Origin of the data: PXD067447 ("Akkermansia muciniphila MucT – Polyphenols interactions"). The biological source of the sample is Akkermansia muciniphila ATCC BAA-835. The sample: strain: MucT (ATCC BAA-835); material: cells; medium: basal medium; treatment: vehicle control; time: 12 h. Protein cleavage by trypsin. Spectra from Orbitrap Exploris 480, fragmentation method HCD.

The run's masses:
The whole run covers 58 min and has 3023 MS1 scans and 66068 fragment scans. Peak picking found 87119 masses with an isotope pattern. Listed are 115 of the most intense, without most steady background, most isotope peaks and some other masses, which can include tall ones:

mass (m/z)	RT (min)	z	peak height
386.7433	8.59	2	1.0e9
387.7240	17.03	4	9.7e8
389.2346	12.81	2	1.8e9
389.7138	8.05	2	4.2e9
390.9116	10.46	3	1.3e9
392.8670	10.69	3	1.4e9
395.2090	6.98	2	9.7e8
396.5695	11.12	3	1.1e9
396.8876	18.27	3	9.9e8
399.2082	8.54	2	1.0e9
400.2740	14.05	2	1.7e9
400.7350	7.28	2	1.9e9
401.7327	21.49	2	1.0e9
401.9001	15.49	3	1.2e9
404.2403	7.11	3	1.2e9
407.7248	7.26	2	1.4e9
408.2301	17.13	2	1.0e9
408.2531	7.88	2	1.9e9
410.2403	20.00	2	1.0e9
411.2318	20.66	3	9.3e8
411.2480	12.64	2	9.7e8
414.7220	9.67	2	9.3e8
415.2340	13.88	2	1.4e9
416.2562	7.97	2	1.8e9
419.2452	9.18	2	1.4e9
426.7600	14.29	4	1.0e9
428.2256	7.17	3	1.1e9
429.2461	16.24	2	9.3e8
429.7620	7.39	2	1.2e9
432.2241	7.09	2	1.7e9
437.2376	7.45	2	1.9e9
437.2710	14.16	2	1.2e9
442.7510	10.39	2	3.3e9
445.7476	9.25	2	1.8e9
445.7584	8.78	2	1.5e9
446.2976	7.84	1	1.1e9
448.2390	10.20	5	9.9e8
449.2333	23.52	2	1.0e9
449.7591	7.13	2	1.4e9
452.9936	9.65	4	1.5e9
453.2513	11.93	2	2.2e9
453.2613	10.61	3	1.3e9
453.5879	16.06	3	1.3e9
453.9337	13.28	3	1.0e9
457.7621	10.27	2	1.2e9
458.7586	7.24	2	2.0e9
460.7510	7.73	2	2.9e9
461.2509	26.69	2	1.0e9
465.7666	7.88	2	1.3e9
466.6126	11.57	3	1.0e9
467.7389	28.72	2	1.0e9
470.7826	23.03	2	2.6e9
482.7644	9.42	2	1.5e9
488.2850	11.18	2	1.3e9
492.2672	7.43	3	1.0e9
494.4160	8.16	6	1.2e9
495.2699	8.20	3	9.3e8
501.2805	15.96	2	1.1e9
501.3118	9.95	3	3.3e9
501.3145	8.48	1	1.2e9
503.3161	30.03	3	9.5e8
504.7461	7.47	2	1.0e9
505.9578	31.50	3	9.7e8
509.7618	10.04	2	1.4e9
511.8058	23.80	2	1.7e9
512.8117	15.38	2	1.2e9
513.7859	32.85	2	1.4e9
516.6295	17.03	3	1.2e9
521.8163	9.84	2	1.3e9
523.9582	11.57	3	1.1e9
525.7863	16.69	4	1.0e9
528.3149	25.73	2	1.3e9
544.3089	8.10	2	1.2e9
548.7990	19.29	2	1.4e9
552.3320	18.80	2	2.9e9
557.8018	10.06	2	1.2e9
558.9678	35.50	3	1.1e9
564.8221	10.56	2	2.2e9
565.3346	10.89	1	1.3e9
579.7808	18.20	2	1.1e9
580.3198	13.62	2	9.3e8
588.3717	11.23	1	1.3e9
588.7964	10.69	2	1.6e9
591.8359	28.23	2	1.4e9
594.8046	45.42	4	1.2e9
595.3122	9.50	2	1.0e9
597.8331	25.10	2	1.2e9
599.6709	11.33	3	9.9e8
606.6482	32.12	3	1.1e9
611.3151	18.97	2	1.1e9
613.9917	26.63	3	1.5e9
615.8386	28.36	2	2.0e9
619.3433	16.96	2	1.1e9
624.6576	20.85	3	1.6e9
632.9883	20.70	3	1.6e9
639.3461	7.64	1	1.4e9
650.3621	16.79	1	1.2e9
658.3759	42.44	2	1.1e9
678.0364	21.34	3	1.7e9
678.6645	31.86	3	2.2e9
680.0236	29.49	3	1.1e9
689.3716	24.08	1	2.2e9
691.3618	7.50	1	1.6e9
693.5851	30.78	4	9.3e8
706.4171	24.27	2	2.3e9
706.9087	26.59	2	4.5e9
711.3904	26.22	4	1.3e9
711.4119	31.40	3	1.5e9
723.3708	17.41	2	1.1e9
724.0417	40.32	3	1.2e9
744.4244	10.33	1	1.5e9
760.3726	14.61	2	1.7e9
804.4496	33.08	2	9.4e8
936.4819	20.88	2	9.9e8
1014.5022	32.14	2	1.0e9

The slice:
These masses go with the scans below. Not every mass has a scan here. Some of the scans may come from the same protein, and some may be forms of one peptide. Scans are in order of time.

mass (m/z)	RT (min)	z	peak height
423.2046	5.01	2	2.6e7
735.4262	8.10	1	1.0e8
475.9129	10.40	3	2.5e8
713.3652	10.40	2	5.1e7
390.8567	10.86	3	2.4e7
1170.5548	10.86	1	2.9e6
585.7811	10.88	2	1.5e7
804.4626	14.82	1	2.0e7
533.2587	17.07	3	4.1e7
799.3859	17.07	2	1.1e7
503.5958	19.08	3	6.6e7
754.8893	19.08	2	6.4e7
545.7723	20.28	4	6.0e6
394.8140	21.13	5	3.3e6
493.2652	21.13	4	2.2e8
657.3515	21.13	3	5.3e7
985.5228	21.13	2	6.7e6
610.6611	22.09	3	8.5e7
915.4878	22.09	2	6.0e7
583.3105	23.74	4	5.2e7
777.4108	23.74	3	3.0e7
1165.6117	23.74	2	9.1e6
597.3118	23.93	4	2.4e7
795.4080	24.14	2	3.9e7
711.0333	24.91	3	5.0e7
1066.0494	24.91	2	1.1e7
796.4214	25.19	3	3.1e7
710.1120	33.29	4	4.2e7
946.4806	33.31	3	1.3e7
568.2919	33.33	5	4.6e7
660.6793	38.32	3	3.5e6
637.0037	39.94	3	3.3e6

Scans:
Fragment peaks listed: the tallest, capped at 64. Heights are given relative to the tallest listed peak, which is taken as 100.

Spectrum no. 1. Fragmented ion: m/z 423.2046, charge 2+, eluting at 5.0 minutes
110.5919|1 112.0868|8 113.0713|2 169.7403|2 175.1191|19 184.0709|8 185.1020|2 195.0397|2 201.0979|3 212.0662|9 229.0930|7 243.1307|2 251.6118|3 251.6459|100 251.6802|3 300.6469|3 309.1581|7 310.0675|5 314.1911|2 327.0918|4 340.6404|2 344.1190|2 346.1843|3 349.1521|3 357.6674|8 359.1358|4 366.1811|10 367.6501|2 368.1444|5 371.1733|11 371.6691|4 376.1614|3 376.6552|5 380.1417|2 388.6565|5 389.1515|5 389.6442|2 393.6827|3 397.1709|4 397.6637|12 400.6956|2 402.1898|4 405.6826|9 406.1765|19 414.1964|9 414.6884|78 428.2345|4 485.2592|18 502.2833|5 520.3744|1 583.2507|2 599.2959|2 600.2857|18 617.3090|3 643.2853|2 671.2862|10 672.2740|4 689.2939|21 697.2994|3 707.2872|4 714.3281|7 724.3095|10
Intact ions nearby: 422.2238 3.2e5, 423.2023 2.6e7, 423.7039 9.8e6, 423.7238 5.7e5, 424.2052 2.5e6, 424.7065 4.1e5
Putative peptide: NNDGNRR
Probability correct: 95%
Competing matches: none close
Source protein: Translation initiation factor IF-3 (infC, B2UMJ5)
Ion assignments: imm. R-NH3 at 112.0868 | y1 at 175.1191 | a2 at 201.0979 | b2-NH3 at 212.0662 | b2 at 229.0930 | y4-NH3++ at 243.1307 | y4++ at 251.6459 | y5-NH3++ at 300.6469 | y5++ at 309.1581 | y2-NH3 at 314.1911 | b3-NH3 at 327.0918 | b3 at 344.1190 | y6-NH3++ at 357.6674 | y6++ at 366.1811 | precursor-H2O++ at 414.1964 | precursor-NH3++ at 414.6884 | y3-NH3 at 428.2345 | y4-NH3 at 485.2592 | y4 at 502.2833 | y5-H2O at 599.2959 | y5-NH3 at 600.2857 | y5 at 617.3090 | b6 at 671.2862 | y6-NH3 at 714.3281

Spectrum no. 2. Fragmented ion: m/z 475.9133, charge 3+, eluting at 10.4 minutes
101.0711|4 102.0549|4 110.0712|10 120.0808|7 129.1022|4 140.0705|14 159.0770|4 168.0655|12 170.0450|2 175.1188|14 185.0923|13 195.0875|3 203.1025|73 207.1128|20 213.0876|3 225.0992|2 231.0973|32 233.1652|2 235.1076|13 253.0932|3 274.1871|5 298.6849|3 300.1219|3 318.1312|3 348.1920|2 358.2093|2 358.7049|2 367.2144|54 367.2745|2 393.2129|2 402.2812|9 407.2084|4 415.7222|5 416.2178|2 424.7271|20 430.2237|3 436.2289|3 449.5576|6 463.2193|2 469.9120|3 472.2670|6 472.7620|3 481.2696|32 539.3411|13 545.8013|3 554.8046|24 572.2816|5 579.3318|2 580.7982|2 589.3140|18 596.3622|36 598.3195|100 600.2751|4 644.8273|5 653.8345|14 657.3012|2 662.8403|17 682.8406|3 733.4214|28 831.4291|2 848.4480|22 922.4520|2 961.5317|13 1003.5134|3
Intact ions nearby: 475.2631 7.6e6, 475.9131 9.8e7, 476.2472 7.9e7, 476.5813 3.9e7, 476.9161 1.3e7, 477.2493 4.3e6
Putative peptide: TESFLDHGHKVR
Probability correct: 99%
Competing matches: none close
Source protein: Translation initiation factor IF-3 (infC, B2UMJ5)
Ion assignments: imm. E at 102.0549 | imm. H at 110.0712 | imm. F at 120.0808 | y1 at 175.1188 | internal-HG at 195.0875 | a2 at 203.1025 | internal-SF-CO at 207.1128 | b2-H2O at 213.0876 | internal-DH-CO at 225.0992 | b2 at 231.0973 | internal-SF at 235.1076 | internal-DH at 253.0932 | y2 at 274.1871 | y5++ at 298.6849 | b3-H2O at 300.1219 | b3 at 318.1312 | internal-SFL at 348.1920 | y6-NH3++ at 358.7049 | y6++ at 367.2144 | y3 at 402.2812 | y7-H2O++ at 415.7222 | y7-NH3++ at 416.2178 | y7++ at 424.7271 | internal-SFLD at 463.2193 | precursor-H2O+++ at 469.9120 | y8-H2O++ at 472.2670 | y8++ at 481.2696 | y4 at 539.3411 | y9-H2O++ at 545.8013 | y9++ at 554.8046 | y5-NH3 at 579.3318 | y10-H2O++ at 589.3140 | y5 at 596.3622 | y10++ at 598.3195 | y11-H2O++ at 653.8345 | y11++ at 662.8403 | y6 at 733.4214 | y7-NH3 at 831.4291 | y7 at 848.4480 | y8 at 961.5317

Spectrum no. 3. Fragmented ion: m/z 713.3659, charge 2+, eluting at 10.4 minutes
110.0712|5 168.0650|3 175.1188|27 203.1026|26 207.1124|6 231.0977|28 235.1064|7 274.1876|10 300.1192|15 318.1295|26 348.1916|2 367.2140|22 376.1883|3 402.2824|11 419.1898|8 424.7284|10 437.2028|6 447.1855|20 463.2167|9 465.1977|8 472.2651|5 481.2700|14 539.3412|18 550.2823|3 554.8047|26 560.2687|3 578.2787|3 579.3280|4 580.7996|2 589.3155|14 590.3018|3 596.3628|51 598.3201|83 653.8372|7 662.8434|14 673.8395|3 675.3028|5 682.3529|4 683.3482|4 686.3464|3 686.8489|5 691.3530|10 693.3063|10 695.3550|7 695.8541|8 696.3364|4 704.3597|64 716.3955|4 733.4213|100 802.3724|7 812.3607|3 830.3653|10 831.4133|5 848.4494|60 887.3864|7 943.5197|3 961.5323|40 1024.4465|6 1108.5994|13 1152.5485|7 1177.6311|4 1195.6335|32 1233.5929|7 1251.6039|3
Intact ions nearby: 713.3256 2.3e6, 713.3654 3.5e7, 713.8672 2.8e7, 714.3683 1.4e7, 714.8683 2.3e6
The same neutral mass as scan 2, at another charge and at about the same time. Recurring here: scan 2's y6++, y7, y7++, y8, y8++, y9++, y10++ and y11++.
Putative peptide: TESFLDHGHKVR
Probability correct: 99%
Competing matches: none close
Source protein: Translation initiation factor IF-3 (infC, B2UMJ5)
Ion assignments: imm. H at 110.0712 | y1 at 175.1188 | a2 at 203.1026 | internal-SF-CO at 207.1124 | b2 at 231.0977 | internal-SF at 235.1064 | y2 at 274.1876 | b3-H2O at 300.1192 | b3 at 318.1295 | internal-SFL at 348.1916 | y6++ at 367.2140 | internal-FLD at 376.1883 | y3 at 402.2824 | y7++ at 424.7284 | a4 at 437.2028 | b4-H2O at 447.1855 | internal-SFLD at 463.2167 | b4 at 465.1977 | y8-H2O++ at 472.2651 | y8++ at 481.2700 | y4 at 539.3412 | y9++ at 554.8047 | b5-H2O at 560.2687 | b5 at 578.2787 | y10-H2O++ at 589.3155 | y5 at 596.3628 | y10++ at 598.3201 | y11-H2O++ at 653.8372 | y11++ at 662.8434 | b6-H2O at 675.3028 | b6 at 693.3063 | precursor-H2O++ at 704.3597 | y6-NH3 at 716.3955 | y6 at 733.4213 | a7 at 802.3724 | b7-H2O at 812.3607 | b7 at 830.3653 | y7 at 848.4494 | b8 at 887.3864 | y8-H2O at 943.5197 | y8 at 961.5323 | b9 at 1024.4465 | y9 at 1108.5994 | b10 at 1152.5485 | y10-H2O at 1177.6311 | y10 at 1195.6335 | b11-H2O at 1233.5929 | b11 at 1251.6039

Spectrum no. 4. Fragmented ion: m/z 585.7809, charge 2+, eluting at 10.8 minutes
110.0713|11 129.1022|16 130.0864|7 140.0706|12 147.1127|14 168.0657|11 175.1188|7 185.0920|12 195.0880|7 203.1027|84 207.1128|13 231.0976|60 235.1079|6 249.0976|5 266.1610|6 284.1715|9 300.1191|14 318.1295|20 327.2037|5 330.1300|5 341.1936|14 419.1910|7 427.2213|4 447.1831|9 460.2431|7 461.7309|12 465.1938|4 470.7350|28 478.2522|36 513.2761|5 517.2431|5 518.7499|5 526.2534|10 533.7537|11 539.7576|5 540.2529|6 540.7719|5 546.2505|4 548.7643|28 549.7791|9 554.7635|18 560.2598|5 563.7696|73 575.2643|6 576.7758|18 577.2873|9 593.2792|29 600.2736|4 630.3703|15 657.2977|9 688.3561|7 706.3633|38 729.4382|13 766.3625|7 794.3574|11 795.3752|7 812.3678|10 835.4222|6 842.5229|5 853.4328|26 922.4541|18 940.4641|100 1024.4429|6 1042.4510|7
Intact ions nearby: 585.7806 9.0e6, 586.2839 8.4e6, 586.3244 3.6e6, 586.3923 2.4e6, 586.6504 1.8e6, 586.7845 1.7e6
Relative to scan 3, this peptide measures about 255.17 Da lighter. Recurring here: that scan's b2, b3, b4 and b9. Shifted by that mass: that scan's y3 to 147.1127 (y1 here), y4 to 284.1715 (y2 here), y5 to 341.1936 (y3 here), y6 to 478.2522 (y4 here), y7 to 593.2792 (y5 here).
Putative peptide: TESFLDHGHK
Probability correct: 99%
Competing matches: none close
Source protein: Translation initiation factor IF-3 (infC, B2UMJ5)
Ion assignments: imm. H at 110.0713 | y1-H2O at 129.1022 | y1-NH3 at 130.0864 | y1 at 147.1127 | internal-HG at 195.0880 | a2 at 203.1027 | internal-SF-CO at 207.1128 | b2 at 231.0976 | internal-SF at 235.1079 | y2-H2O at 266.1610 | y2 at 284.1715 | b3-H2O at 300.1191 | b3 at 318.1295 | y3 at 341.1936 | y7++ at 427.2213 | b4-H2O at 447.1831 | y4-H2O at 460.2431 | y8-H2O++ at 461.7309 | b4 at 465.1938 | y8++ at 470.7350 | y4 at 478.2522 | y9-H2O++ at 526.2534 | y5-H2O at 575.2643 | precursor-H2O++ at 576.7758 | y5 at 593.2792 | y6-H2O at 688.3561 | y6 at 706.3633 | y7-H2O at 835.4222 | y7 at 853.4328 | y8-H2O at 922.4541 | y8 at 940.4641 | b9 at 1024.4429
Looks chimeric with: EAEIVAQAGKR, 2+, precursor 586.33. Ions: y1 at 175.1188 | b3 at 330.1300 | y6 at 630.3703 | y7 at 729.4382 | y8 at 842.5229

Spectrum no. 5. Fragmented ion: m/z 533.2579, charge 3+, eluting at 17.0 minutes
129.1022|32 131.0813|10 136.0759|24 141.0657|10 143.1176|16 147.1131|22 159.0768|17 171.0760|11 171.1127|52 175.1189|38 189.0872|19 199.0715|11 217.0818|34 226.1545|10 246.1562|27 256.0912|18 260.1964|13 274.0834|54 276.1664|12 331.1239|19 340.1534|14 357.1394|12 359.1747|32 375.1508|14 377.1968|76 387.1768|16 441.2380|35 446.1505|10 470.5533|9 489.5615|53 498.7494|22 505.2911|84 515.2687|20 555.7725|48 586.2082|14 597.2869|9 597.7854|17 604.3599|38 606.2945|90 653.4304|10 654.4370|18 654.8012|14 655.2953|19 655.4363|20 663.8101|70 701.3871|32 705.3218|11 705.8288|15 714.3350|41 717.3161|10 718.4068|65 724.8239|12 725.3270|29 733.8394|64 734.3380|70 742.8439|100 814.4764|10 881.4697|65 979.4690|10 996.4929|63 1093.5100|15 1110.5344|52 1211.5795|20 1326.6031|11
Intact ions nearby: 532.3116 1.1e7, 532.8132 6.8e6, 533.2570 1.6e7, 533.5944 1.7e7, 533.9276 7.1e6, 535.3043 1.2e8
Putative peptide: IGTDTNDYNVKMAR
Probability correct: 99%
Competing matches: none close
Source protein: Translation initiation factor IF-3 (infC, B2UMJ5)
Ion assignments: internal-GT-CO at 131.0813 | imm. Y at 136.0759 | internal-GT-H2O at 141.0657 | a2 at 143.1176 | internal-GT at 159.0768 | b2 at 171.1127 | y1 at 175.1189 | internal-TD-CO at 189.0872 | internal-TD-H2O at 199.0715 | internal-TD at 217.0818 | y2 at 246.1562 | internal-DTN at 331.1239 | internal-GTDT at 375.1508 | y3 at 377.1968 | y7++ at 441.2380 | internal-DTND at 446.1505 | y8++ at 498.7494 | y4 at 505.2911 | y9++ at 555.7725 | y10-H2O++ at 597.2869 | y10-NH3++ at 597.7854 | y5 at 604.3599 | y10++ at 606.2945 | y11-H2O++ at 654.8012 | y11-NH3++ at 655.2953 | y11++ at 663.8101 | y12-H2O++ at 705.3218 | y12-H2O++ 13C at 705.8288 | y12++ at 714.3350 | y6 at 718.4068 | y13-H2O++ at 733.8394 | y13-NH3++ at 734.3380 | y13++ at 742.8439 | y7 at 881.4697 | y8-NH3 at 979.4690 | y8 at 996.4929 | y9-NH3 at 1093.5100 | y9 at 1110.5344 | y10 at 1211.5795 | y11 at 1326.6031

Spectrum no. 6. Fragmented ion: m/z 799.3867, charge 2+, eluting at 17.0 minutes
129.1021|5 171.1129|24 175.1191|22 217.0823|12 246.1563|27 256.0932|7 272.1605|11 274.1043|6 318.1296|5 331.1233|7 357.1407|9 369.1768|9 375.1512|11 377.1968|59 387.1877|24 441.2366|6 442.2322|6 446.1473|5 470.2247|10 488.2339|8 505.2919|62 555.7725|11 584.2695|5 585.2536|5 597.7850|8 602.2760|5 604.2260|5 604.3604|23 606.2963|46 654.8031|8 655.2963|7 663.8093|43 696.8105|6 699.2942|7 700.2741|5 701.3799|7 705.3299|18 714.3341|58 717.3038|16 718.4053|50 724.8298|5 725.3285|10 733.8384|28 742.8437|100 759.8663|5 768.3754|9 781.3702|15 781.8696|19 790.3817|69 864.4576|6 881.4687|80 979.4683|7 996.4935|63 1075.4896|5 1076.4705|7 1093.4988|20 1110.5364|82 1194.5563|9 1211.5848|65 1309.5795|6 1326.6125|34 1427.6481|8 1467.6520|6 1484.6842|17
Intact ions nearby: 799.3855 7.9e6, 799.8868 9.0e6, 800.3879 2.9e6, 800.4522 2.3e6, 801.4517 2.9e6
Same neutral mass as scan 5, at another charge and at about the same time. Recurring here: scan 5's y9, y9++, y10, y10++, y11, y11++, y12++ and y13++.
Putative peptide: IGTDTNDYNVKMAR
Probability correct: 99%
Competing matches: none close
Source protein: Translation initiation factor IF-3 (infC, B2UMJ5)
Ion assignments: b2 at 171.1129 | y1 at 175.1191 | internal-TD at 217.0823 | y2 at 246.1563 | internal-GTD-H2O at 256.0932 | b3 at 272.1605 | internal-GTD at 274.1043 | internal-TDT at 318.1296 | internal-DTN at 331.1233 | b4-H2O at 369.1768 | internal-GTDT at 375.1512 | y3 at 377.1968 | b4 at 387.1877 | y7++ at 441.2366 | b5-H2O at 470.2247 | b5 at 488.2339 | y4 at 505.2919 | y9++ at 555.7725 | b6-H2O at 584.2695 | b6-NH3 at 585.2536 | y10-NH3++ at 597.7850 | b6 at 602.2760 | y5 at 604.3604 | y10++ at 606.2963 | y11-H2O++ at 654.8031 | y11-NH3++ at 655.2963 | y11++ at 663.8093 | b7-H2O at 699.2942 | b7-NH3 at 700.2741 | y6-NH3 at 701.3799 | y12-H2O++ at 705.3299 | y12++ at 714.3341 | b7 at 717.3038 | y6 at 718.4053 | y13-H2O++ at 733.8384 | y13++ at 742.8437 | precursor-H2O++ at 790.3817 | y7 at 881.4687 | y8-NH3 at 979.4683 | y8 at 996.4935 | y9 at 1110.5364 | y10-NH3 at 1194.5563 | y10 at 1211.5848 | y11-NH3 at 1309.5795 | y11 at 1326.6125 | y12 at 1427.6481 | y13-NH3 at 1467.6520 | y13 at 1484.6842

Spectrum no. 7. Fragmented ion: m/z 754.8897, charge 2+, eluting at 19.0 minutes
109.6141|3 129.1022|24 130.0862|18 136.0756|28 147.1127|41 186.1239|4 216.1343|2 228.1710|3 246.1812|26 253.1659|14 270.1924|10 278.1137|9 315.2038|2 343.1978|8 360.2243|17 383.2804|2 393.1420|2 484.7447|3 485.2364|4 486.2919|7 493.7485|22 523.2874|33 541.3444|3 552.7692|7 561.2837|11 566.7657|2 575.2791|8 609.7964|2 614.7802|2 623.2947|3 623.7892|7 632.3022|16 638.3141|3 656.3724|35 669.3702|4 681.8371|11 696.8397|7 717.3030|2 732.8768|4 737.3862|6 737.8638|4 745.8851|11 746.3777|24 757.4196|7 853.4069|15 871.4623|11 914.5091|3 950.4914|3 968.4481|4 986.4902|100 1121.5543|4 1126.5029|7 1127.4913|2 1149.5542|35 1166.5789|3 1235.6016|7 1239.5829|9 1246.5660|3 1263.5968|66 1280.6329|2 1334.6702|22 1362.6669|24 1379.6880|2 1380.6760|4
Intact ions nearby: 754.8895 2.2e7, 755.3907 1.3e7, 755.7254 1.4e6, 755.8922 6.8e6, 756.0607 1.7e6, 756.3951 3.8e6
Putative peptide: LRIGTDTNDYNVK
Probability correct: 99%
Competing matches: none close
Source protein: Translation initiation factor IF-3 (infC, B2UMJ5)
Ion assignments: y1-H2O at 129.1022 | y1-NH3 at 130.0862 | imm. Y at 136.0756 | y1 at 147.1127 | y2-H2O at 228.1710 | y2 at 246.1812 | b2-NH3 at 253.1659 | b2 at 270.1924 | internal-YN at 278.1137 | y3-NH3 at 343.1978 | y3 at 360.2243 | b3 at 383.2804 | internal-NDY at 393.1420 | b9-H2O++ at 484.7447 | b9-NH3++ at 485.2364 | b9++ at 493.7485 | y4 at 523.2874 | b5 at 541.3444 | b10-NH3++ at 566.7657 | b10++ at 575.2791 | b11-H2O++ at 623.2947 | b11-NH3++ at 623.7892 | b11++ at 632.3022 | y5 at 638.3141 | b6 at 656.3724 | b12++ at 681.8371 | precursor-H2O++ at 745.8851 | precursor-NH3++ at 746.3777 | b7 at 757.4196 | y7 at 853.4069 | b8 at 871.4623 | b9 at 986.4902 | a10 at 1121.5543 | y10 at 1126.5029 | b10 at 1149.5542 | a11 at 1235.6016 | y11 at 1239.5829 | b11-NH3 at 1246.5660 | b11 at 1263.5968 | a12 at 1334.6702 | b12 at 1362.6669

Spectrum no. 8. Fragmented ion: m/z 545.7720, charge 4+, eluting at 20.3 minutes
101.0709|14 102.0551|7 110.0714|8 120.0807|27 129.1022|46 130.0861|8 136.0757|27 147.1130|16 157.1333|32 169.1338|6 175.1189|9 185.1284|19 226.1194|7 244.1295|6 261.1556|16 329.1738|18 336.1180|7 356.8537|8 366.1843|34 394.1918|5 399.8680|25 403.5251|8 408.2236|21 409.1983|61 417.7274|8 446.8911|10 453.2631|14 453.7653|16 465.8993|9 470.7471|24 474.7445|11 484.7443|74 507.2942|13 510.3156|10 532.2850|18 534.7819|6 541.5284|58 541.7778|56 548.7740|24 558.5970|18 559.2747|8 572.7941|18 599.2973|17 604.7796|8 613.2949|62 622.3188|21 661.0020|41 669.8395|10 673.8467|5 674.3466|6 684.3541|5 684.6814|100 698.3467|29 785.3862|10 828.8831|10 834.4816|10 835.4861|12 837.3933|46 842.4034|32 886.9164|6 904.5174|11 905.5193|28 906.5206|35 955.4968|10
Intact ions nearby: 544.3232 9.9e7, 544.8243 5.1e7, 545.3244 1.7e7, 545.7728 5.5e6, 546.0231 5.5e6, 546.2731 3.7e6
Putative peptide: FRGRENAHQELGYDVFNK
Probability correct: 99%
Competing matches: none close
Source protein: Translation initiation factor IF-3 (infC, B2UMJ5)
Ion assignments: imm. Q at 101.0709 | imm. E at 102.0551 | imm. H at 110.0714 | imm. F at 120.0807 | y1-H2O at 129.1022 | y1-NH3 at 130.0861 | imm. Y at 136.0757 | y1 at 147.1130 | y2-NH3 at 244.1295 | y2 at 261.1556 | internal-GYD at 336.1180 | b9+++ at 366.1843 | y3 at 408.2236 | b10+++ at 409.1983 | b11+++ at 446.8911 | b12+++ at 465.8993 | b8++ at 484.7443 | y4 at 507.2942 | b9++ at 548.7740 | b14+++ at 558.5970 | b10-NH3++ at 604.7796 | b10++ at 613.2949 | y5 at 622.3188 | b11++ at 669.8395 | b12++ at 698.3467 | y6 at 785.3862 | b14-NH3++ at 828.8831 | b14++ at 837.3933 | y7 at 842.4034 | y8 at 955.4968

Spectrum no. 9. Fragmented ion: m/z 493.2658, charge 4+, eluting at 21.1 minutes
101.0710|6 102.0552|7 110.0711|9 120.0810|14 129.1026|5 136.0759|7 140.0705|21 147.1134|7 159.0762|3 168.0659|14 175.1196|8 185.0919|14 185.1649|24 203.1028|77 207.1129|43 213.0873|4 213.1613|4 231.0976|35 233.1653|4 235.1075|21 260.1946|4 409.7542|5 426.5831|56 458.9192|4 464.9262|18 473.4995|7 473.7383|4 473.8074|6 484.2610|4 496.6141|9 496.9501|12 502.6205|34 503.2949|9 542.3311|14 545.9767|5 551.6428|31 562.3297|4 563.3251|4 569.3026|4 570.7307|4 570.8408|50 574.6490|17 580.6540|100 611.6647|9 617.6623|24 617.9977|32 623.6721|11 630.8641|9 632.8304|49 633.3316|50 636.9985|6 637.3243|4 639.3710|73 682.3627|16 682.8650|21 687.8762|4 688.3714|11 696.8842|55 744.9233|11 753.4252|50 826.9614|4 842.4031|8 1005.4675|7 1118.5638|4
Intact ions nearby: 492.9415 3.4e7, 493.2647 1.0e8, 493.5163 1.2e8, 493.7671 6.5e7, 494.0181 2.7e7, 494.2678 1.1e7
Against scan 2, the neutral mass is about 544.32 Da heavier. Recurring here: that scan's b2 and y1. Moved by the same mass, divided by the ion's charge: that scan's y5++ to 570.8408 (y9++ here), y6++ to 639.3710 (y10++ here), y7++ to 696.8842 (y11++ here), y8++ to 753.4252 (y12++ here), y9++ to 826.9614 (y13++ here).
Putative peptide: TESFLDHGHKVRFQLR
Probability correct: 99%
Competing matches: none close
Source protein: Translation initiation factor IF-3 (infC, B2UMJ5)
Ion assignments: imm. Q at 101.0710 | imm. E at 102.0552 | imm. H at 110.0711 | imm. F at 120.0810 | y1 at 175.1196 | a2 at 203.1028 | internal-SF-CO at 207.1129 | b2-H2O at 213.0873 | b2 at 231.0976 | internal-SF at 235.1075 | y6++ at 409.7542 | y10+++ at 426.5831 | y11+++ at 464.9262 | y12+++ at 502.6205 | y8++ at 542.3311 | y13+++ at 551.6428 | y9-NH3++ at 562.3297 | y4 at 563.3251 | y9++ at 570.8408 | y14+++ at 580.6540 | y15+++ at 623.6721 | y10-NH3++ at 630.8641 | y10++ at 639.3710 | y11-H2O++ at 687.8762 | y11-NH3++ at 688.3714 | y11++ at 696.8842 | y12++ at 753.4252 | y13++ at 826.9614

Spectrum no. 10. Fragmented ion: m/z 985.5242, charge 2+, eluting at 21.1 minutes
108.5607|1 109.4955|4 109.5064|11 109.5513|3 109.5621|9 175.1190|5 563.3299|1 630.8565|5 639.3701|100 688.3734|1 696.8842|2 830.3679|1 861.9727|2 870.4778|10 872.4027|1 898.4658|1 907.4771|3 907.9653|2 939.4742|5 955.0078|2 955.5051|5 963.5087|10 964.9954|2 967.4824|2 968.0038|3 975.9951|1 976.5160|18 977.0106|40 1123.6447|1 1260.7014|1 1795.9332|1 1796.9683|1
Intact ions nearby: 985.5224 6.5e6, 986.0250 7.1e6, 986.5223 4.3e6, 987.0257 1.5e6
The same neutral mass as scan 9, at another charge and at about the same time. The peaks in common include scan 9's y1, y4, y10++ and y11++.
Putative peptide: TESFLDHGHKVRFQLR
Probability correct: 90%
Competing matches: none close
Source protein: Translation initiation factor IF-3 (infC, B2UMJ5)
Ion assignments: y1 at 175.1190 | y4 at 563.3299 | y10-NH3++ at 630.8565 | y10++ at 639.3701 | y11-NH3++ at 688.3734 | y11++ at 696.8842 | b7 at 830.3679 | y14++ at 870.4778 | b15++ at 898.4658 | precursor-H2O++ at 976.5160 | precursor-NH3++ at 977.0106 | y9-NH3 at 1123.6447 | y10-NH3 at 1260.7014 | b15 at 1795.9332

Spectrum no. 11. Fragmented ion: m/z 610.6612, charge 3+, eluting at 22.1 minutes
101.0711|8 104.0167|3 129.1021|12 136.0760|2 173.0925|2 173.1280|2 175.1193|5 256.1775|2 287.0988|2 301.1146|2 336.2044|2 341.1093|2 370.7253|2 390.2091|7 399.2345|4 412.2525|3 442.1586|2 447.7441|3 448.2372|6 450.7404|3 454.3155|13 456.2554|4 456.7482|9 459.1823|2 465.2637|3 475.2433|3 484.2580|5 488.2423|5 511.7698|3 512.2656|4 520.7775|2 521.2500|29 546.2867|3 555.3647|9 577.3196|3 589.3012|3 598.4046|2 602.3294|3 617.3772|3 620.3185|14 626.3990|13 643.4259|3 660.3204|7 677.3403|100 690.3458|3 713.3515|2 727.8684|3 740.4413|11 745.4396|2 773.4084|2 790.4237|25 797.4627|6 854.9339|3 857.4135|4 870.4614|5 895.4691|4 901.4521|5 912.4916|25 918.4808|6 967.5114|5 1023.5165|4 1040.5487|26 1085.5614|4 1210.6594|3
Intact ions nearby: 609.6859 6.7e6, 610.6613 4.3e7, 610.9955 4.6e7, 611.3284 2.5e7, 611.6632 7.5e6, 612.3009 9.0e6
Putative peptide: VRVVTANGDQLGVMNTR
Probability correct: 99%
Competing matches: none close
Source protein: Translation initiation factor IF-3 (infC, B2UMJ5)
Ion assignments: imm. Q at 101.0711 | internal-TA at 173.0925 | y1 at 175.1193 | b2 at 256.1775 | internal-NGD at 287.0988 | internal-GDQ at 301.1146 | b7++ at 370.7253 | y3 at 390.2091 | b8++ at 399.2345 | b9-H2O++ at 447.7441 | b9-NH3++ at 448.2372 | y8-H2O++ at 450.7404 | b4 at 454.3155 | b9++ at 456.7482 | b10-H2O++ at 511.7698 | b10-NH3++ at 512.2656 | b10++ at 520.7775 | y4 at 521.2500 | b5 at 555.3647 | b11++ at 577.3196 | a6 at 598.4046 | y5 at 620.3185 | b6 at 626.3990 | y6 at 677.3403 | b7 at 740.4413 | y7 at 790.4237 | b8 at 797.4627 | b9-NH3 at 895.4691 | y8-NH3 at 901.4521 | b9 at 912.4916 | y8 at 918.4808 | b10-NH3 at 1023.5165 | b10 at 1040.5487 | b12 at 1210.6594
Looks chimeric with: VHVAPLQQAPSKVPANLTTPESR, 4+, precursor 610.84. Ions: b3 at 336.2044 | b6 at 617.3772 | y6 at 690.3458 | b7 at 745.4396 | y10 at 1085.5614

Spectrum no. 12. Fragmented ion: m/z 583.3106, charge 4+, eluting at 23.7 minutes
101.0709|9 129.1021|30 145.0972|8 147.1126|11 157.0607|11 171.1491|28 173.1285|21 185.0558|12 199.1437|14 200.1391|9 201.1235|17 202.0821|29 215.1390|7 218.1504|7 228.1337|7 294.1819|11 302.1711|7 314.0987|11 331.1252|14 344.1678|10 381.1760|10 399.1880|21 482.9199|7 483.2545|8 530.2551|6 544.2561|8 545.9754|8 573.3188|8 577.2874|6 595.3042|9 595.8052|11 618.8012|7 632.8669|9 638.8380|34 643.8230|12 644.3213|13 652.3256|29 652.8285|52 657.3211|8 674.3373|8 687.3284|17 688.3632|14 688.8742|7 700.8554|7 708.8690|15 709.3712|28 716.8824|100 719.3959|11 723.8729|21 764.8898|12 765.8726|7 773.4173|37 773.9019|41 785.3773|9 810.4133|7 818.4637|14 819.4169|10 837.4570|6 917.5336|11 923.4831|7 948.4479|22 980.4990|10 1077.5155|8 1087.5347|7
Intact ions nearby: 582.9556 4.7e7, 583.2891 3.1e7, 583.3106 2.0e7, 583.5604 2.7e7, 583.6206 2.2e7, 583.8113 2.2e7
Putative peptide: VVTANGDQLGVMNTRDALEKAK
Probability correct: 99%
Competing matches: none close
Source protein: Translation initiation factor IF-3 (infC, B2UMJ5)
Ion assignments: imm. Q at 101.0709 | y1-H2O at 129.1021 | y1 at 147.1126 | a2 at 171.1491 | b2 at 199.1437 | y2-H2O at 200.1391 | y2-NH3 at 201.1235 | y2 at 218.1504 | y10++ at 573.3188 | y11++ at 638.8380 | b7 at 657.3211 | y12++ at 688.3632 | y13++ at 716.8824 | y14++ at 773.4173 | b8 at 785.3773 | y15++ at 837.4570 | y17++ at 923.4831 | y18++ at 980.4990

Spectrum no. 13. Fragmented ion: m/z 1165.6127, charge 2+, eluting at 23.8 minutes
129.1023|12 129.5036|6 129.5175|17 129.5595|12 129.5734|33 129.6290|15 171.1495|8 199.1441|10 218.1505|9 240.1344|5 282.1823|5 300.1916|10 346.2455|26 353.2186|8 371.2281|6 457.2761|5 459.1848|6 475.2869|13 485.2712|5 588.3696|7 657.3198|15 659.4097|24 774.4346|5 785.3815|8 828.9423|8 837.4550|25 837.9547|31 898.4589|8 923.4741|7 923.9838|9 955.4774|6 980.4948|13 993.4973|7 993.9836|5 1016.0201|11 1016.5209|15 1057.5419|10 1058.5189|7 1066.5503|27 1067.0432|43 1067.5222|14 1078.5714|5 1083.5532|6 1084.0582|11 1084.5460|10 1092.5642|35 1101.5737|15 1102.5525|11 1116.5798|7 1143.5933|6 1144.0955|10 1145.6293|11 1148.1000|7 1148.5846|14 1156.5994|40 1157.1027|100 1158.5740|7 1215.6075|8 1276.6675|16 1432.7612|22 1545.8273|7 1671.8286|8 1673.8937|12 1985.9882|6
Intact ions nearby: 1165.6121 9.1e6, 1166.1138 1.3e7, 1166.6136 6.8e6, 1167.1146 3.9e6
Same neutral mass as scan 12, in a different charge state and at about the same time. Shared peaks include that scan's b2, b7, b8, y2, y15++, y17++ and y18++.
Putative peptide: VVTANGDQLGVMNTRDALEKAK
Probability correct: 99%
Competing matches: none close
Source protein: Translation initiation factor IF-3 (infC, B2UMJ5)
Ion assignments: y1-H2O at 129.1023 | a2 at 171.1495 | b2 at 199.1441 | y2 at 218.1505 | b3-H2O at 282.1823 | b3 at 300.1916 | y3 at 346.2455 | b4-H2O at 353.2186 | b4 at 371.2281 | y4-H2O at 457.2761 | y4 at 475.2869 | b5 at 485.2712 | y5 at 588.3696 | b7 at 657.3198 | y6 at 659.4097 | y7 at 774.4346 | b8 at 785.3815 | y15-NH3++ at 828.9423 | y15++ at 837.4550 | y15++ 13C at 837.9547 | b9 at 898.4589 | y17++ at 923.4741 | y17++ 13C at 923.9838 | b10 at 955.4774 | y18++ at 980.4948 | y19++ at 1016.0201 | y19++ 13C at 1016.5209 | y20-H2O++ at 1057.5419 | y20++ at 1066.5503 | y20++ 13C at 1067.0432 | b21-H2O++ at 1083.5532 | b21-NH3++ at 1084.0582 | b21++ at 1092.5642 | y10 at 1145.6293 | precursor-H2O++ at 1156.5994 | precursor-NH3++ at 1157.1027 | y11 at 1276.6675 | y13 at 1432.7612 | y14 at 1545.8273 | b16 at 1671.8286 | y15 at 1673.8937

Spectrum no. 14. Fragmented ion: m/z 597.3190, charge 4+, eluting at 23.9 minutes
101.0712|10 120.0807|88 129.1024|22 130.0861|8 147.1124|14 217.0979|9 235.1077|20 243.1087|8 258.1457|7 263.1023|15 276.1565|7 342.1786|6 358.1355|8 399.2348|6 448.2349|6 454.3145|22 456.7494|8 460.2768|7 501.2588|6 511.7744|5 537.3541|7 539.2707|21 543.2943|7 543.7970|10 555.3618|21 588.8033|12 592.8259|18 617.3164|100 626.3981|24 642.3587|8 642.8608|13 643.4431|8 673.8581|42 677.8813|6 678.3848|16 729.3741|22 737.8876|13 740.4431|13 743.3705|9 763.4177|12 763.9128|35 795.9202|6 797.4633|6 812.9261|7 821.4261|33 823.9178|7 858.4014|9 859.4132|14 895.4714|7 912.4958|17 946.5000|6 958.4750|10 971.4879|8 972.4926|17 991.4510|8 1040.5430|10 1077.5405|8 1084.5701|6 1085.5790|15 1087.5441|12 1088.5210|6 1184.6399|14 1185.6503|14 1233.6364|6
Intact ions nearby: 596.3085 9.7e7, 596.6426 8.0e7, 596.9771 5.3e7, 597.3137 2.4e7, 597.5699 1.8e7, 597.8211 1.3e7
Against scan 11, this peptide measures about 556.29 Da heavier. The peaks in common include that scan's b5, b6, b7, b8, b8++, b9, b9++ and b10. Moved by the same mass: that scan's y3 to 946.5000 (y8 here), y4 to 1077.5405 (y9 here), y6 to 1233.6364 (y11 here).
Putative peptide: VRVVTANGDQLGVMNTRDALEK
Probability correct: 99%
Competing matches: none close
Source protein: Translation initiation factor IF-3 (infC, B2UMJ5)
Ion assignments: imm. Q at 101.0712 | b2-NH3++ at 120.0807 | y1-H2O at 129.1024 | y1-NH3 at 130.0861 | y1 at 147.1124 | internal-ANG at 243.1087 | y2-H2O at 258.1457 | y2 at 276.1565 | internal-ANGD at 358.1355 | b8++ at 399.2348 | b9-NH3++ at 448.2349 | b4 at 454.3145 | b9++ at 456.7494 | y4 at 460.2768 | b10-H2O++ at 511.7744 | b5-H2O at 537.3541 | y9++ at 539.2707 | b5 at 555.3618 | y10++ at 588.8033 | y11++ at 617.3164 | b6 at 626.3981 | y12++ at 673.8581 | y13-NH3++ at 729.3741 | y13++ at 737.8876 | b7 at 740.4431 | b8 at 797.4633 | y15++ at 823.9178 | b9-NH3 at 895.4714 | b9 at 912.4958 | y8 at 946.5000 | b10 at 1040.5430 | y9 at 1077.5405 | y11 at 1233.6364

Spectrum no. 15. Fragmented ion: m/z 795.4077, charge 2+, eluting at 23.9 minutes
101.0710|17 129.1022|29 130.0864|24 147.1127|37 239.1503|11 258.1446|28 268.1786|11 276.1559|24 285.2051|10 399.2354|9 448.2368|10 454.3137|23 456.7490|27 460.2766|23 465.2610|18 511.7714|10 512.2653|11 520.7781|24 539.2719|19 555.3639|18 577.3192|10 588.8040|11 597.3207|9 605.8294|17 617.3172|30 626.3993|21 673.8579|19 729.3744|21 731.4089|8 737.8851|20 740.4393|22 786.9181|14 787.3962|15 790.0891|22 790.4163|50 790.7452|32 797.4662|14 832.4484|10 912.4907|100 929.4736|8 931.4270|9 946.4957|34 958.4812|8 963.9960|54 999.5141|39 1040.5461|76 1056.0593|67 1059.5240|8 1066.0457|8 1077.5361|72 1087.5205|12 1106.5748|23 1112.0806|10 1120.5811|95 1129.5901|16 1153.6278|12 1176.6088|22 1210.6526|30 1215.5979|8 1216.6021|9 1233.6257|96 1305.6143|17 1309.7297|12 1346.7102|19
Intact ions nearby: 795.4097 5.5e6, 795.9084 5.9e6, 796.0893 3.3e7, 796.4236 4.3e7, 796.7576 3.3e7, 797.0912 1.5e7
Compared with scan 14, this peptide measures about 796.45 Da lighter. The peaks in common include scan 14's y8, y9, y9++, y10++, y11, y11++, y12++ and y13++.
Putative peptide: DQLGVMNTRDALEK
Probability correct: 99%
Competing matches: none close
Source protein: Translation initiation factor IF-3 (infC, B2UMJ5)
Ion assignments: imm. Q at 101.0710 | y1-H2O at 129.1022 | y1-NH3 at 130.0864 | y1 at 147.1127 | y2-H2O at 258.1446 | y2 at 276.1559 | y4 at 460.2766 | y9++ at 539.2719 | y10++ at 588.8040 | y11++ at 617.3172 | y12++ at 673.8579 | y13-NH3++ at 729.3744 | y6 at 731.4089 | y13++ at 737.8851 | y7 at 832.4484 | y8-NH3 at 929.4736 | y8 at 946.4957 | y9-H2O at 1059.5240 | y9 at 1077.5361 | y10 at 1176.6088 | y11-NH3 at 1216.6021 | y11 at 1233.6257 | y12 at 1346.7102

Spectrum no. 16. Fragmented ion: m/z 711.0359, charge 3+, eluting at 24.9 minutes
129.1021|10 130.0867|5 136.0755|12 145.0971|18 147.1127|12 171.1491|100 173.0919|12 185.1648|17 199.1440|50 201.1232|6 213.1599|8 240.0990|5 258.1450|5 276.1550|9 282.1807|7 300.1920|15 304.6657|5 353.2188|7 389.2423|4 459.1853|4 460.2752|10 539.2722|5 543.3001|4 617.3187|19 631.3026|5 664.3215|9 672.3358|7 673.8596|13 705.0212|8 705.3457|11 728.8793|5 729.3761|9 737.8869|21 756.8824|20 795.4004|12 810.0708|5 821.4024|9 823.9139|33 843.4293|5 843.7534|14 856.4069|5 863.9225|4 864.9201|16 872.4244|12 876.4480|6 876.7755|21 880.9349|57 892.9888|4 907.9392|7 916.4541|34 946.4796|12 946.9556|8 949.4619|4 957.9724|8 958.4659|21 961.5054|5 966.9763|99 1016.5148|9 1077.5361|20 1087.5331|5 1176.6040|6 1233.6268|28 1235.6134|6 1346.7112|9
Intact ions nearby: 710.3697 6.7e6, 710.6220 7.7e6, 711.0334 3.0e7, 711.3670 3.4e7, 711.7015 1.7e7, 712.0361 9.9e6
Compared with scan 13, this peptide measures about 199.12 Da lighter. Shared peaks include that scan's b2 and b3. Moved by the same mass: scan 13's y4 to 276.1550 (y2 here), y5 to 389.2423 (y3 here), y6 to 460.2752 (y4 here), y11 to 1077.5361 (y9 here), y13 to 1233.6268 (y11 here).
Putative peptide: VVTANGDQLGVMNTRDALEK
Probability correct: 99%
Competing matches: none close
Source protein: Translation initiation factor IF-3 (infC, B2UMJ5)
Ion assignments: y1-H2O at 129.1021 | y1-NH3 at 130.0867 | internal-TA-CO at 145.0971 | y1 at 147.1127 | a2 at 171.1491 | internal-TA at 173.0919 | b2 at 199.1440 | internal-VT at 201.1232 | y2-H2O at 258.1450 | y2 at 276.1550 | b3-H2O at 282.1807 | b3 at 300.1920 | b4-H2O at 353.2188 | y3 at 389.2423 | y4 at 460.2752 | y9++ at 539.2722 | y11++ at 617.3187 | y12++ at 673.8596 | y13-H2O++ at 728.8793 | y13-NH3++ at 729.3761 | y13++ at 737.8869 | y14++ at 795.4004 | y15++ at 823.9139 | y16-NH3++ at 872.4244 | y16++ at 880.9349 | y17-NH3++ at 907.9392 | y17++ at 916.4541 | y18-H2O++ at 957.9724 | y18-NH3++ at 958.4659 | y18++ at 966.9763 | y19++ at 1016.5148 | y9 at 1077.5361 | y10 at 1176.6040 | y11 at 1233.6268 | y12 at 1346.7112

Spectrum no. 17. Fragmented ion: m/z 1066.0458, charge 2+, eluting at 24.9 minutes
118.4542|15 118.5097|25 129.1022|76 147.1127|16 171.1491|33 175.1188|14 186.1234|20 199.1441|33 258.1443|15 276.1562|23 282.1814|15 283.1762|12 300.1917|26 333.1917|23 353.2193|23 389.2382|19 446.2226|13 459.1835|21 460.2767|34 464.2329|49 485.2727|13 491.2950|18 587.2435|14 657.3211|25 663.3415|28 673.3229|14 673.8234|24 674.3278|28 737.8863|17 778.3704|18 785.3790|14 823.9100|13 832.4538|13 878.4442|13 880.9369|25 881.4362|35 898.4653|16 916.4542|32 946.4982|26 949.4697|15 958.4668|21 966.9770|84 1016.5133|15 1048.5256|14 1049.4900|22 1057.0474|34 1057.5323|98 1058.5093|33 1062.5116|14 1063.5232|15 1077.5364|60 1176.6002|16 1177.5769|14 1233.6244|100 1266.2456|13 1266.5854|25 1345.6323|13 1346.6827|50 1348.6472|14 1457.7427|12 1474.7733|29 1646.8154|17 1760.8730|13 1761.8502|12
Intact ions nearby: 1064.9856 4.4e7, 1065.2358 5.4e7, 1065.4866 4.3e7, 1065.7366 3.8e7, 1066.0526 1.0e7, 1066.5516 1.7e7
The same neutral mass as scan 16, at another charge and at about the same time. Shared peaks include scan 16's y10, y11, y13++, y15++, y16++, y17++, y18++ and y19++.
Putative peptide: VVTANGDQLGVMNTRDALEK
Probability correct: 99%
Competing matches: none close
Source protein: Translation initiation factor IF-3 (infC, B2UMJ5)
Ion assignments: y1-H2O at 129.1022 | y1 at 147.1127 | a2 at 171.1491 | b2 at 199.1441 | y2-H2O at 258.1443 | y2 at 276.1562 | b3-H2O at 282.1814 | b3 at 300.1917 | b4-H2O at 353.2193 | y3 at 389.2382 | y4 at 460.2767 | b5 at 485.2727 | b7 at 657.3211 | y13++ at 737.8863 | b8 at 785.3790 | y15++ at 823.9100 | y7 at 832.4538 | y16++ at 880.9369 | b9-NH3 at 881.4362 | b9 at 898.4653 | y17++ at 916.4542 | y8 at 946.4982 | y18-NH3++ at 958.4668 | y18++ at 966.9770 | y19++ at 1016.5133 | precursor-H2O++ at 1057.0474 | precursor-NH3++ at 1057.5323 | y9 at 1077.5364 | y10 at 1176.6002 | y11 at 1233.6244 | y13-NH3 at 1457.7427 | y13 at 1474.7733 | y15 at 1646.8154 | y16 at 1760.8730

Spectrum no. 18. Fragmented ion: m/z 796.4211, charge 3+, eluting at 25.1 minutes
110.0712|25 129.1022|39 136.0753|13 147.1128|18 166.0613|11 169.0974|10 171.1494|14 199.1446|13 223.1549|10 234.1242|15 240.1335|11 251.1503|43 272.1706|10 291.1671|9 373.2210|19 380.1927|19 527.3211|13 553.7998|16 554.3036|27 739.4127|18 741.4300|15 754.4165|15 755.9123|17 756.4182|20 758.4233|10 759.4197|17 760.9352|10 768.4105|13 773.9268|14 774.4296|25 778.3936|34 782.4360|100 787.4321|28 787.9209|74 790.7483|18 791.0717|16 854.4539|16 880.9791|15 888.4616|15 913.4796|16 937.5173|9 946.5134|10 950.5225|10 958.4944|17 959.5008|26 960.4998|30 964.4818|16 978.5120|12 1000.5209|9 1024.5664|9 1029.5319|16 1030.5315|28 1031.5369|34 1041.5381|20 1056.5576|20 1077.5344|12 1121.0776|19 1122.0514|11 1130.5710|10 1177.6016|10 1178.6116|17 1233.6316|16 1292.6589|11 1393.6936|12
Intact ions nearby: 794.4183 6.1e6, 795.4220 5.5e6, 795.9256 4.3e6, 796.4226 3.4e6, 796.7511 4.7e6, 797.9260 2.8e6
Against scan 14, the neutral mass is about 0.99 Da heavier. Recurring here: scan 14's y1, y8, y9 and y11. Moved by the same mass: that scan's b7 to 741.4300, b9 to 913.4796, b10 to 1041.5381.
Putative peptide: VRVVTAN(deam)GDQLGVMNTRDALEK
Probability correct: 75%
Competing matches: none close
Source protein: Translation initiation factor IF-3 (infC, B2UMJ5), if the peptide is right
Ion assignments: y1-H2O at 129.1022 | y1 at 147.1128 | b7 at 741.4300 | b15++ at 778.3936 | precursor-NH3+++ at 790.7483 | b9 at 913.4796 | y8 at 946.5134 | b18++ at 964.4818 | b10 at 1041.5381 | b20++ at 1056.5576 | y9 at 1077.5344 | b21++ at 1121.0776 | y11 at 1233.6316

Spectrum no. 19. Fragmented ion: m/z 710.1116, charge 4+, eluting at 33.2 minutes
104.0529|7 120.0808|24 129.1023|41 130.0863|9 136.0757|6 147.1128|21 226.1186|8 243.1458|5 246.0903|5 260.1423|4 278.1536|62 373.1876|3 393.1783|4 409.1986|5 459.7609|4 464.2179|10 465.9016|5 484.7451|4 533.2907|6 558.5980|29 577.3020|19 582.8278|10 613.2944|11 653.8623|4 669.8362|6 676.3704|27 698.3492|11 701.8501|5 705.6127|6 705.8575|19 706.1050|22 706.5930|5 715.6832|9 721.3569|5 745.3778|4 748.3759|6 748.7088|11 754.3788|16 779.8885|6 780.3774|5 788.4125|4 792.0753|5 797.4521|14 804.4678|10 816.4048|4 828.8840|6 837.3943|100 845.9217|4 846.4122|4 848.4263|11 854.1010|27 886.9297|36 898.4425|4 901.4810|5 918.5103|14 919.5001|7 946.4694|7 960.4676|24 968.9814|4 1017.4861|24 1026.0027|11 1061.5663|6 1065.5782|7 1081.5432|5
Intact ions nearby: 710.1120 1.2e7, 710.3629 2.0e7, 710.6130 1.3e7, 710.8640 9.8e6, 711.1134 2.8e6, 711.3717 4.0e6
Relative to scan 8, the neutral mass is about 657.36 Da heavier. The peaks in common include scan 8's b10++, b10+++, b11++, b12++, b12+++, b14++, b14+++ and y1. Moved by the same mass: that scan's y2 to 918.5103 (y8 here), y3 to 1065.5782 (y9 here).
Putative peptide: FRGRENAHQELGYDVFNKVIADMK
Probability correct: 99%
Competing matches: none close
Source protein: Translation initiation factor IF-3 (infC, B2UMJ5)
Ion assignments: imm. M at 104.0529 | imm. F at 120.0808 | y1-H2O at 129.1023 | y1-NH3 at 130.0863 | imm. Y at 136.0757 | y1 at 147.1128 | internal-NK at 243.1458 | y2-H2O at 260.1423 | y2 at 278.1536 | y3 at 393.1783 | b10+++ at 409.1986 | y8++ at 459.7609 | y4 at 464.2179 | b12+++ at 465.9016 | b8++ at 484.7451 | y9++ at 533.2907 | b14+++ at 558.5980 | y5 at 577.3020 | y10++ at 582.8278 | b10++ at 613.2944 | b11++ at 669.8362 | y6 at 676.3704 | b12++ at 698.3492 | precursor-H2O++++ at 705.6127 | precursor-NH3++++ at 705.8575 | precursor-NH3++++ 13C at 706.1050 | b18+++ at 721.3569 | b19+++ at 754.3788 | b20+++ at 792.0753 | y7 at 804.4678 | b14-NH3++ at 828.8840 | b14++ at 837.3943 | b22+++ at 854.1010 | b15++ at 886.9297 | y8-NH3 at 901.4810 | y8 at 918.5103 | b16++ at 960.4676 | b17++ at 1017.4861 | y9 at 1065.5782

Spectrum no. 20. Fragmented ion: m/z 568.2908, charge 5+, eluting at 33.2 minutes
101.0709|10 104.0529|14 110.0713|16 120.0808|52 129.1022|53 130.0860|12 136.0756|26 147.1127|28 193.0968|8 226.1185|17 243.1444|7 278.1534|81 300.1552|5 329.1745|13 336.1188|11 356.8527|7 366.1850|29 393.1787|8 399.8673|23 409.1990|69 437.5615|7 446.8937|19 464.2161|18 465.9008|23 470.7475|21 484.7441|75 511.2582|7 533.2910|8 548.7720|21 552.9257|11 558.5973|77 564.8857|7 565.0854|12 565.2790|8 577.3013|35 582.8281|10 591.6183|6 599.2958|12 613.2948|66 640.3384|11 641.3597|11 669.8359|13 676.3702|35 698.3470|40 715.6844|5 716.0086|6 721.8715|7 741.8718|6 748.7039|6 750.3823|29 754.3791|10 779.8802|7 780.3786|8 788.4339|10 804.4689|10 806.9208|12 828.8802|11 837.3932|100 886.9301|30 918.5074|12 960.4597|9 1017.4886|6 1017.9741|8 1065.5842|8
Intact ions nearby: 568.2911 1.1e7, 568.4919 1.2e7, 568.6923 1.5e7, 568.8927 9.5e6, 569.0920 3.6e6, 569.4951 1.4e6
The same neutral mass as scan 19, at another charge and at about the same time. The peaks in common include scan 19's y4, y5, y6, y7, y8, y9, y9++ and y10++.
Putative peptide: FRGRENAHQELGYDVFNKVIADMK
Probability correct: 99%
Competing matches: none close
Source protein: Translation initiation factor IF-3 (infC, B2UMJ5)
Ion assignments: imm. Q at 101.0709 | imm. M at 104.0529 | imm. H at 110.0713 | imm. F at 120.0808 | y1-H2O at 129.1022 | y1-NH3 at 130.0860 | imm. Y at 136.0756 | y1 at 147.1127 | internal-NK at 243.1444 | y2 at 278.1534 | internal-ELG at 300.1552 | internal-GYD at 336.1188 | b9+++ at 366.1850 | y3 at 393.1787 | b10+++ at 409.1990 | b11+++ at 446.8937 | y4 at 464.2161 | b12+++ at 465.9008 | b8++ at 484.7441 | y9++ at 533.2910 | b9++ at 548.7720 | b14+++ at 558.5973 | precursor-NH3^5 at 564.8857 | precursor-NH3^5 13C at 565.0854 | y5 at 577.3013 | y10++ at 582.8281 | b15+++ at 591.6183 | b10++ at 613.2948 | y11++ at 640.3384 | b11++ at 669.8359 | y6 at 676.3702 | b12++ at 698.3470 | y12++ at 721.8715 | y13-NH3++ at 741.8718 | y13++ at 750.3823 | b19+++ at 754.3791 | b13++ at 779.8802 | b13++ 13C at 780.3786 | y7 at 804.4689 | y14++ at 806.9208 | b14-NH3++ at 828.8802 | b14++ at 837.3932 | b15++ at 886.9301 | y8 at 918.5074 | b16++ at 960.4597 | b17++ at 1017.4886 | y9 at 1065.5842

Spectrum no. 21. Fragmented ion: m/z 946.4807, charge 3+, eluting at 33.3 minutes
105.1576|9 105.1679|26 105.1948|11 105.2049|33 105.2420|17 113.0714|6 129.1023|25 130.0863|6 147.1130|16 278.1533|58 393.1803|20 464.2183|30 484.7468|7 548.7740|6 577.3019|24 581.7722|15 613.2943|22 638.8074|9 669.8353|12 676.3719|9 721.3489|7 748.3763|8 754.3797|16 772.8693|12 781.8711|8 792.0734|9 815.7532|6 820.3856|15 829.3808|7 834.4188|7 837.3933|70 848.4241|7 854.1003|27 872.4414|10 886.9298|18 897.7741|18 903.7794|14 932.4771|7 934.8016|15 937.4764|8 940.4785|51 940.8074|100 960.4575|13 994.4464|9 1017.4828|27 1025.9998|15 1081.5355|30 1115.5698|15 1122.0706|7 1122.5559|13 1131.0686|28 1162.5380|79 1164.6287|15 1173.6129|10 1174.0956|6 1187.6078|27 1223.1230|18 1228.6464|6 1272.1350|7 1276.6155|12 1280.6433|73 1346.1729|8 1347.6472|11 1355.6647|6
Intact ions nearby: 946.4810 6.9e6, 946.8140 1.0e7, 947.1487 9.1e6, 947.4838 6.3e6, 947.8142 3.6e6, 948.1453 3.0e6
The same neutral mass as scan 20, in a different charge state and at about the same time. Shared peaks include that scan's b16++, b17++, y1, y2, y3, y4, y5 and y6.
Putative peptide: FRGRENAHQELGYDVFNKVIADMK
Probability correct: 99%
Competing matches: none close
Source protein: Translation initiation factor IF-3 (infC, B2UMJ5)
Ion assignments: y1-H2O at 129.1023 | y1-NH3 at 130.0863 | y1 at 147.1130 | y2 at 278.1533 | y3 at 393.1803 | y4 at 464.2183 | b8++ at 484.7468 | b9++ at 548.7740 | y5 at 577.3019 | b10++ at 613.2943 | b11++ at 669.8353 | y6 at 676.3719 | b14++ at 837.3933 | b15++ at 886.9298 | precursor-H2O+++ at 940.4785 | precursor-NH3+++ at 940.8074 | b16++ at 960.4575 | b17++ at 1017.4828 | b18++ at 1081.5355 | b19-H2O++ at 1122.0706 | b19-NH3++ at 1122.5559 | b19++ at 1131.0686 | b20++ at 1187.6078 | b21++ at 1223.1230 | b22-NH3++ at 1272.1350 | b22++ at 1280.6433 | b23++ at 1346.1729

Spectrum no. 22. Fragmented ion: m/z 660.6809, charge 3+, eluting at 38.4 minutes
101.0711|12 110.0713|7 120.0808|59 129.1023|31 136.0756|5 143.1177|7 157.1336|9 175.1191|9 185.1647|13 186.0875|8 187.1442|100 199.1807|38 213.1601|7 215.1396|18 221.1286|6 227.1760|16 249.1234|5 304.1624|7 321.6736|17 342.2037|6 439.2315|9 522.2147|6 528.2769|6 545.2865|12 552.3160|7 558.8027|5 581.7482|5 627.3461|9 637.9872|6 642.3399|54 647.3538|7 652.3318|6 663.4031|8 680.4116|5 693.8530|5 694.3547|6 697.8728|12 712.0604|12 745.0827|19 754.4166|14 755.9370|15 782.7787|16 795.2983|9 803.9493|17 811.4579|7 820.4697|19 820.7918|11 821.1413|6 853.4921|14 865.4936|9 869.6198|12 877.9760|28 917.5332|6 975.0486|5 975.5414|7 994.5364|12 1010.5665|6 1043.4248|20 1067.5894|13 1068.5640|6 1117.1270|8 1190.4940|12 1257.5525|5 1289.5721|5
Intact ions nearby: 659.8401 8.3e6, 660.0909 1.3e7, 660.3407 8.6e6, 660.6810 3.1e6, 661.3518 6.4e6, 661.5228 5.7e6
Putative peptide: ALGLDLVEVAGNADPPVC(pam)R
Probability correct: 40%
Competing matches: none close
Source protein: Translation initiation factor IF-3 (infC, B2UMJ5), if the peptide is right
Ion assignments: a2 at 157.1336 | y1 at 175.1191 | y5++ at 321.6736 | y4 at 545.2865 | y5 at 642.3399 | b8 at 811.4579

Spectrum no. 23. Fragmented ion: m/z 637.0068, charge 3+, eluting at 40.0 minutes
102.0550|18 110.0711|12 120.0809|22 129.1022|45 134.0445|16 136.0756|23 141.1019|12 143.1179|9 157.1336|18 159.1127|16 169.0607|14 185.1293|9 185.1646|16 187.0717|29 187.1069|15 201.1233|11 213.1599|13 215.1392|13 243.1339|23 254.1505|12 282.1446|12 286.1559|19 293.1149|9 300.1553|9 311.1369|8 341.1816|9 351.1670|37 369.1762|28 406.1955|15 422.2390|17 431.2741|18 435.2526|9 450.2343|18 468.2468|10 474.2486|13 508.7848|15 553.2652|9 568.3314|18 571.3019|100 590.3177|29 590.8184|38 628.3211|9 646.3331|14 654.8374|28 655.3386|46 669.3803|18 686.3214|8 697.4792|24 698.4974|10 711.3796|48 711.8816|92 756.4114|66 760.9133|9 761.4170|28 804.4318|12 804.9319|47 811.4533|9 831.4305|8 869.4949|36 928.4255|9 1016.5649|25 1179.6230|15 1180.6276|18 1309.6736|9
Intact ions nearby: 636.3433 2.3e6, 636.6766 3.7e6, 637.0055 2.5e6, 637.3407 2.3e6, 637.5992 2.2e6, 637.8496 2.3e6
Putative peptide: ALGLDLVEVAGNADPPVCR
Probability correct: 90%
Competing matches: none close
Source protein: Translation initiation factor IF-3 (infC, B2UMJ5)
Ion assignments: imm. E at 102.0550 | a2 at 157.1336 | b2 at 185.1293 | y5++ at 286.1559 | y4 at 474.2486 | y5 at 571.3019 | y6 at 686.3214 | b8 at 811.4533 | y9 at 928.4255
Looks chimeric with: EGLSVLEYFISTHGARK, 3+, precursor 636.34. Ions: b2 at 187.0717 | b3 at 300.1553 | y4 at 431.2741 | y5 at 568.3314 | y6 at 669.3803 | y7 at 756.4114 | y8 at 869.4949 | y9 at 1016.5649 | y10 at 1179.6230

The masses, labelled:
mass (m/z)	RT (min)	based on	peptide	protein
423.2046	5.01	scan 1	NNDGNRR	infC
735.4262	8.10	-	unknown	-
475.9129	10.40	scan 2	TESFLDHGHKVR	infC
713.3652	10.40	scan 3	TESFLDHGHKVR	infC
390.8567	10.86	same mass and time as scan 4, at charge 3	TESFLDHGHK	infC
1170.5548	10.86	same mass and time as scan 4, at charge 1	TESFLDHGHK	infC
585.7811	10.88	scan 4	TESFLDHGHK	infC
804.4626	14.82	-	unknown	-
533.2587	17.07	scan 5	IGTDTNDYNVKMAR	infC
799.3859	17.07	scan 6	IGTDTNDYNVKMAR	infC
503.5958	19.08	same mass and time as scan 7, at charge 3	LRIGTDTNDYNVK	infC
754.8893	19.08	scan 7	LRIGTDTNDYNVK	infC
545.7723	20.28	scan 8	FRGRENAHQELGYDVFNK	infC
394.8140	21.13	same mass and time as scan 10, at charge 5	TESFLDHGHKVRFQLR	infC
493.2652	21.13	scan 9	TESFLDHGHKVRFQLR	infC
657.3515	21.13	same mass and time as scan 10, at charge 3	TESFLDHGHKVRFQLR	infC
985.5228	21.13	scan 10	TESFLDHGHKVRFQLR	infC
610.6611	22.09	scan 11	VRVVTANGDQLGVMNTR	infC
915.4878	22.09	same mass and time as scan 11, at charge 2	VRVVTANGDQLGVMNTR	infC
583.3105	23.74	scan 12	VVTANGDQLGVMNTRDALEKAK	infC
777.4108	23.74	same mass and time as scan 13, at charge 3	VVTANGDQLGVMNTRDALEKAK	infC
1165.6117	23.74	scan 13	VVTANGDQLGVMNTRDALEKAK	infC
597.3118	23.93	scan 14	VRVVTANGDQLGVMNTRDALEK	infC
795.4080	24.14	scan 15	DQLGVMNTRDALEK	infC
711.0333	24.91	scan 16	VVTANGDQLGVMNTRDALEK	infC
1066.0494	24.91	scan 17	VVTANGDQLGVMNTRDALEK	infC
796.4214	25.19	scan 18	VRVVTAN(deam)GDQLGVMNTRDALEK (uncertain)	infC, if the peptide is right
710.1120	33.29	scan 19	FRGRENAHQELGYDVFNKVIADMK	infC
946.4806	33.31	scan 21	FRGRENAHQELGYDVFNKVIADMK	infC
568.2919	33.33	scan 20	FRGRENAHQELGYDVFNKVIADMK	infC
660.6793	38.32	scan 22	ALGLDLVEVAGNADPPVC(pam)R (only a guess)	infC, if the peptide is right
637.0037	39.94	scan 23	ALGLDLVEVAGNADPPVCR	infC

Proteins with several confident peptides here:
- Scans 1, 2, 3, 4, 5, 6, 7, 8, 9, 10, 11, 12, 13, 14, 15, 16, 17, 19, 20, 21 and 23: 14 peptides of Translation initiation factor IF-3 (infC, B2UMJ5). These scans cover residues 8-14, 32-74 and 104-159 of its 212 residues. Scans 18 and 22 may belong here too.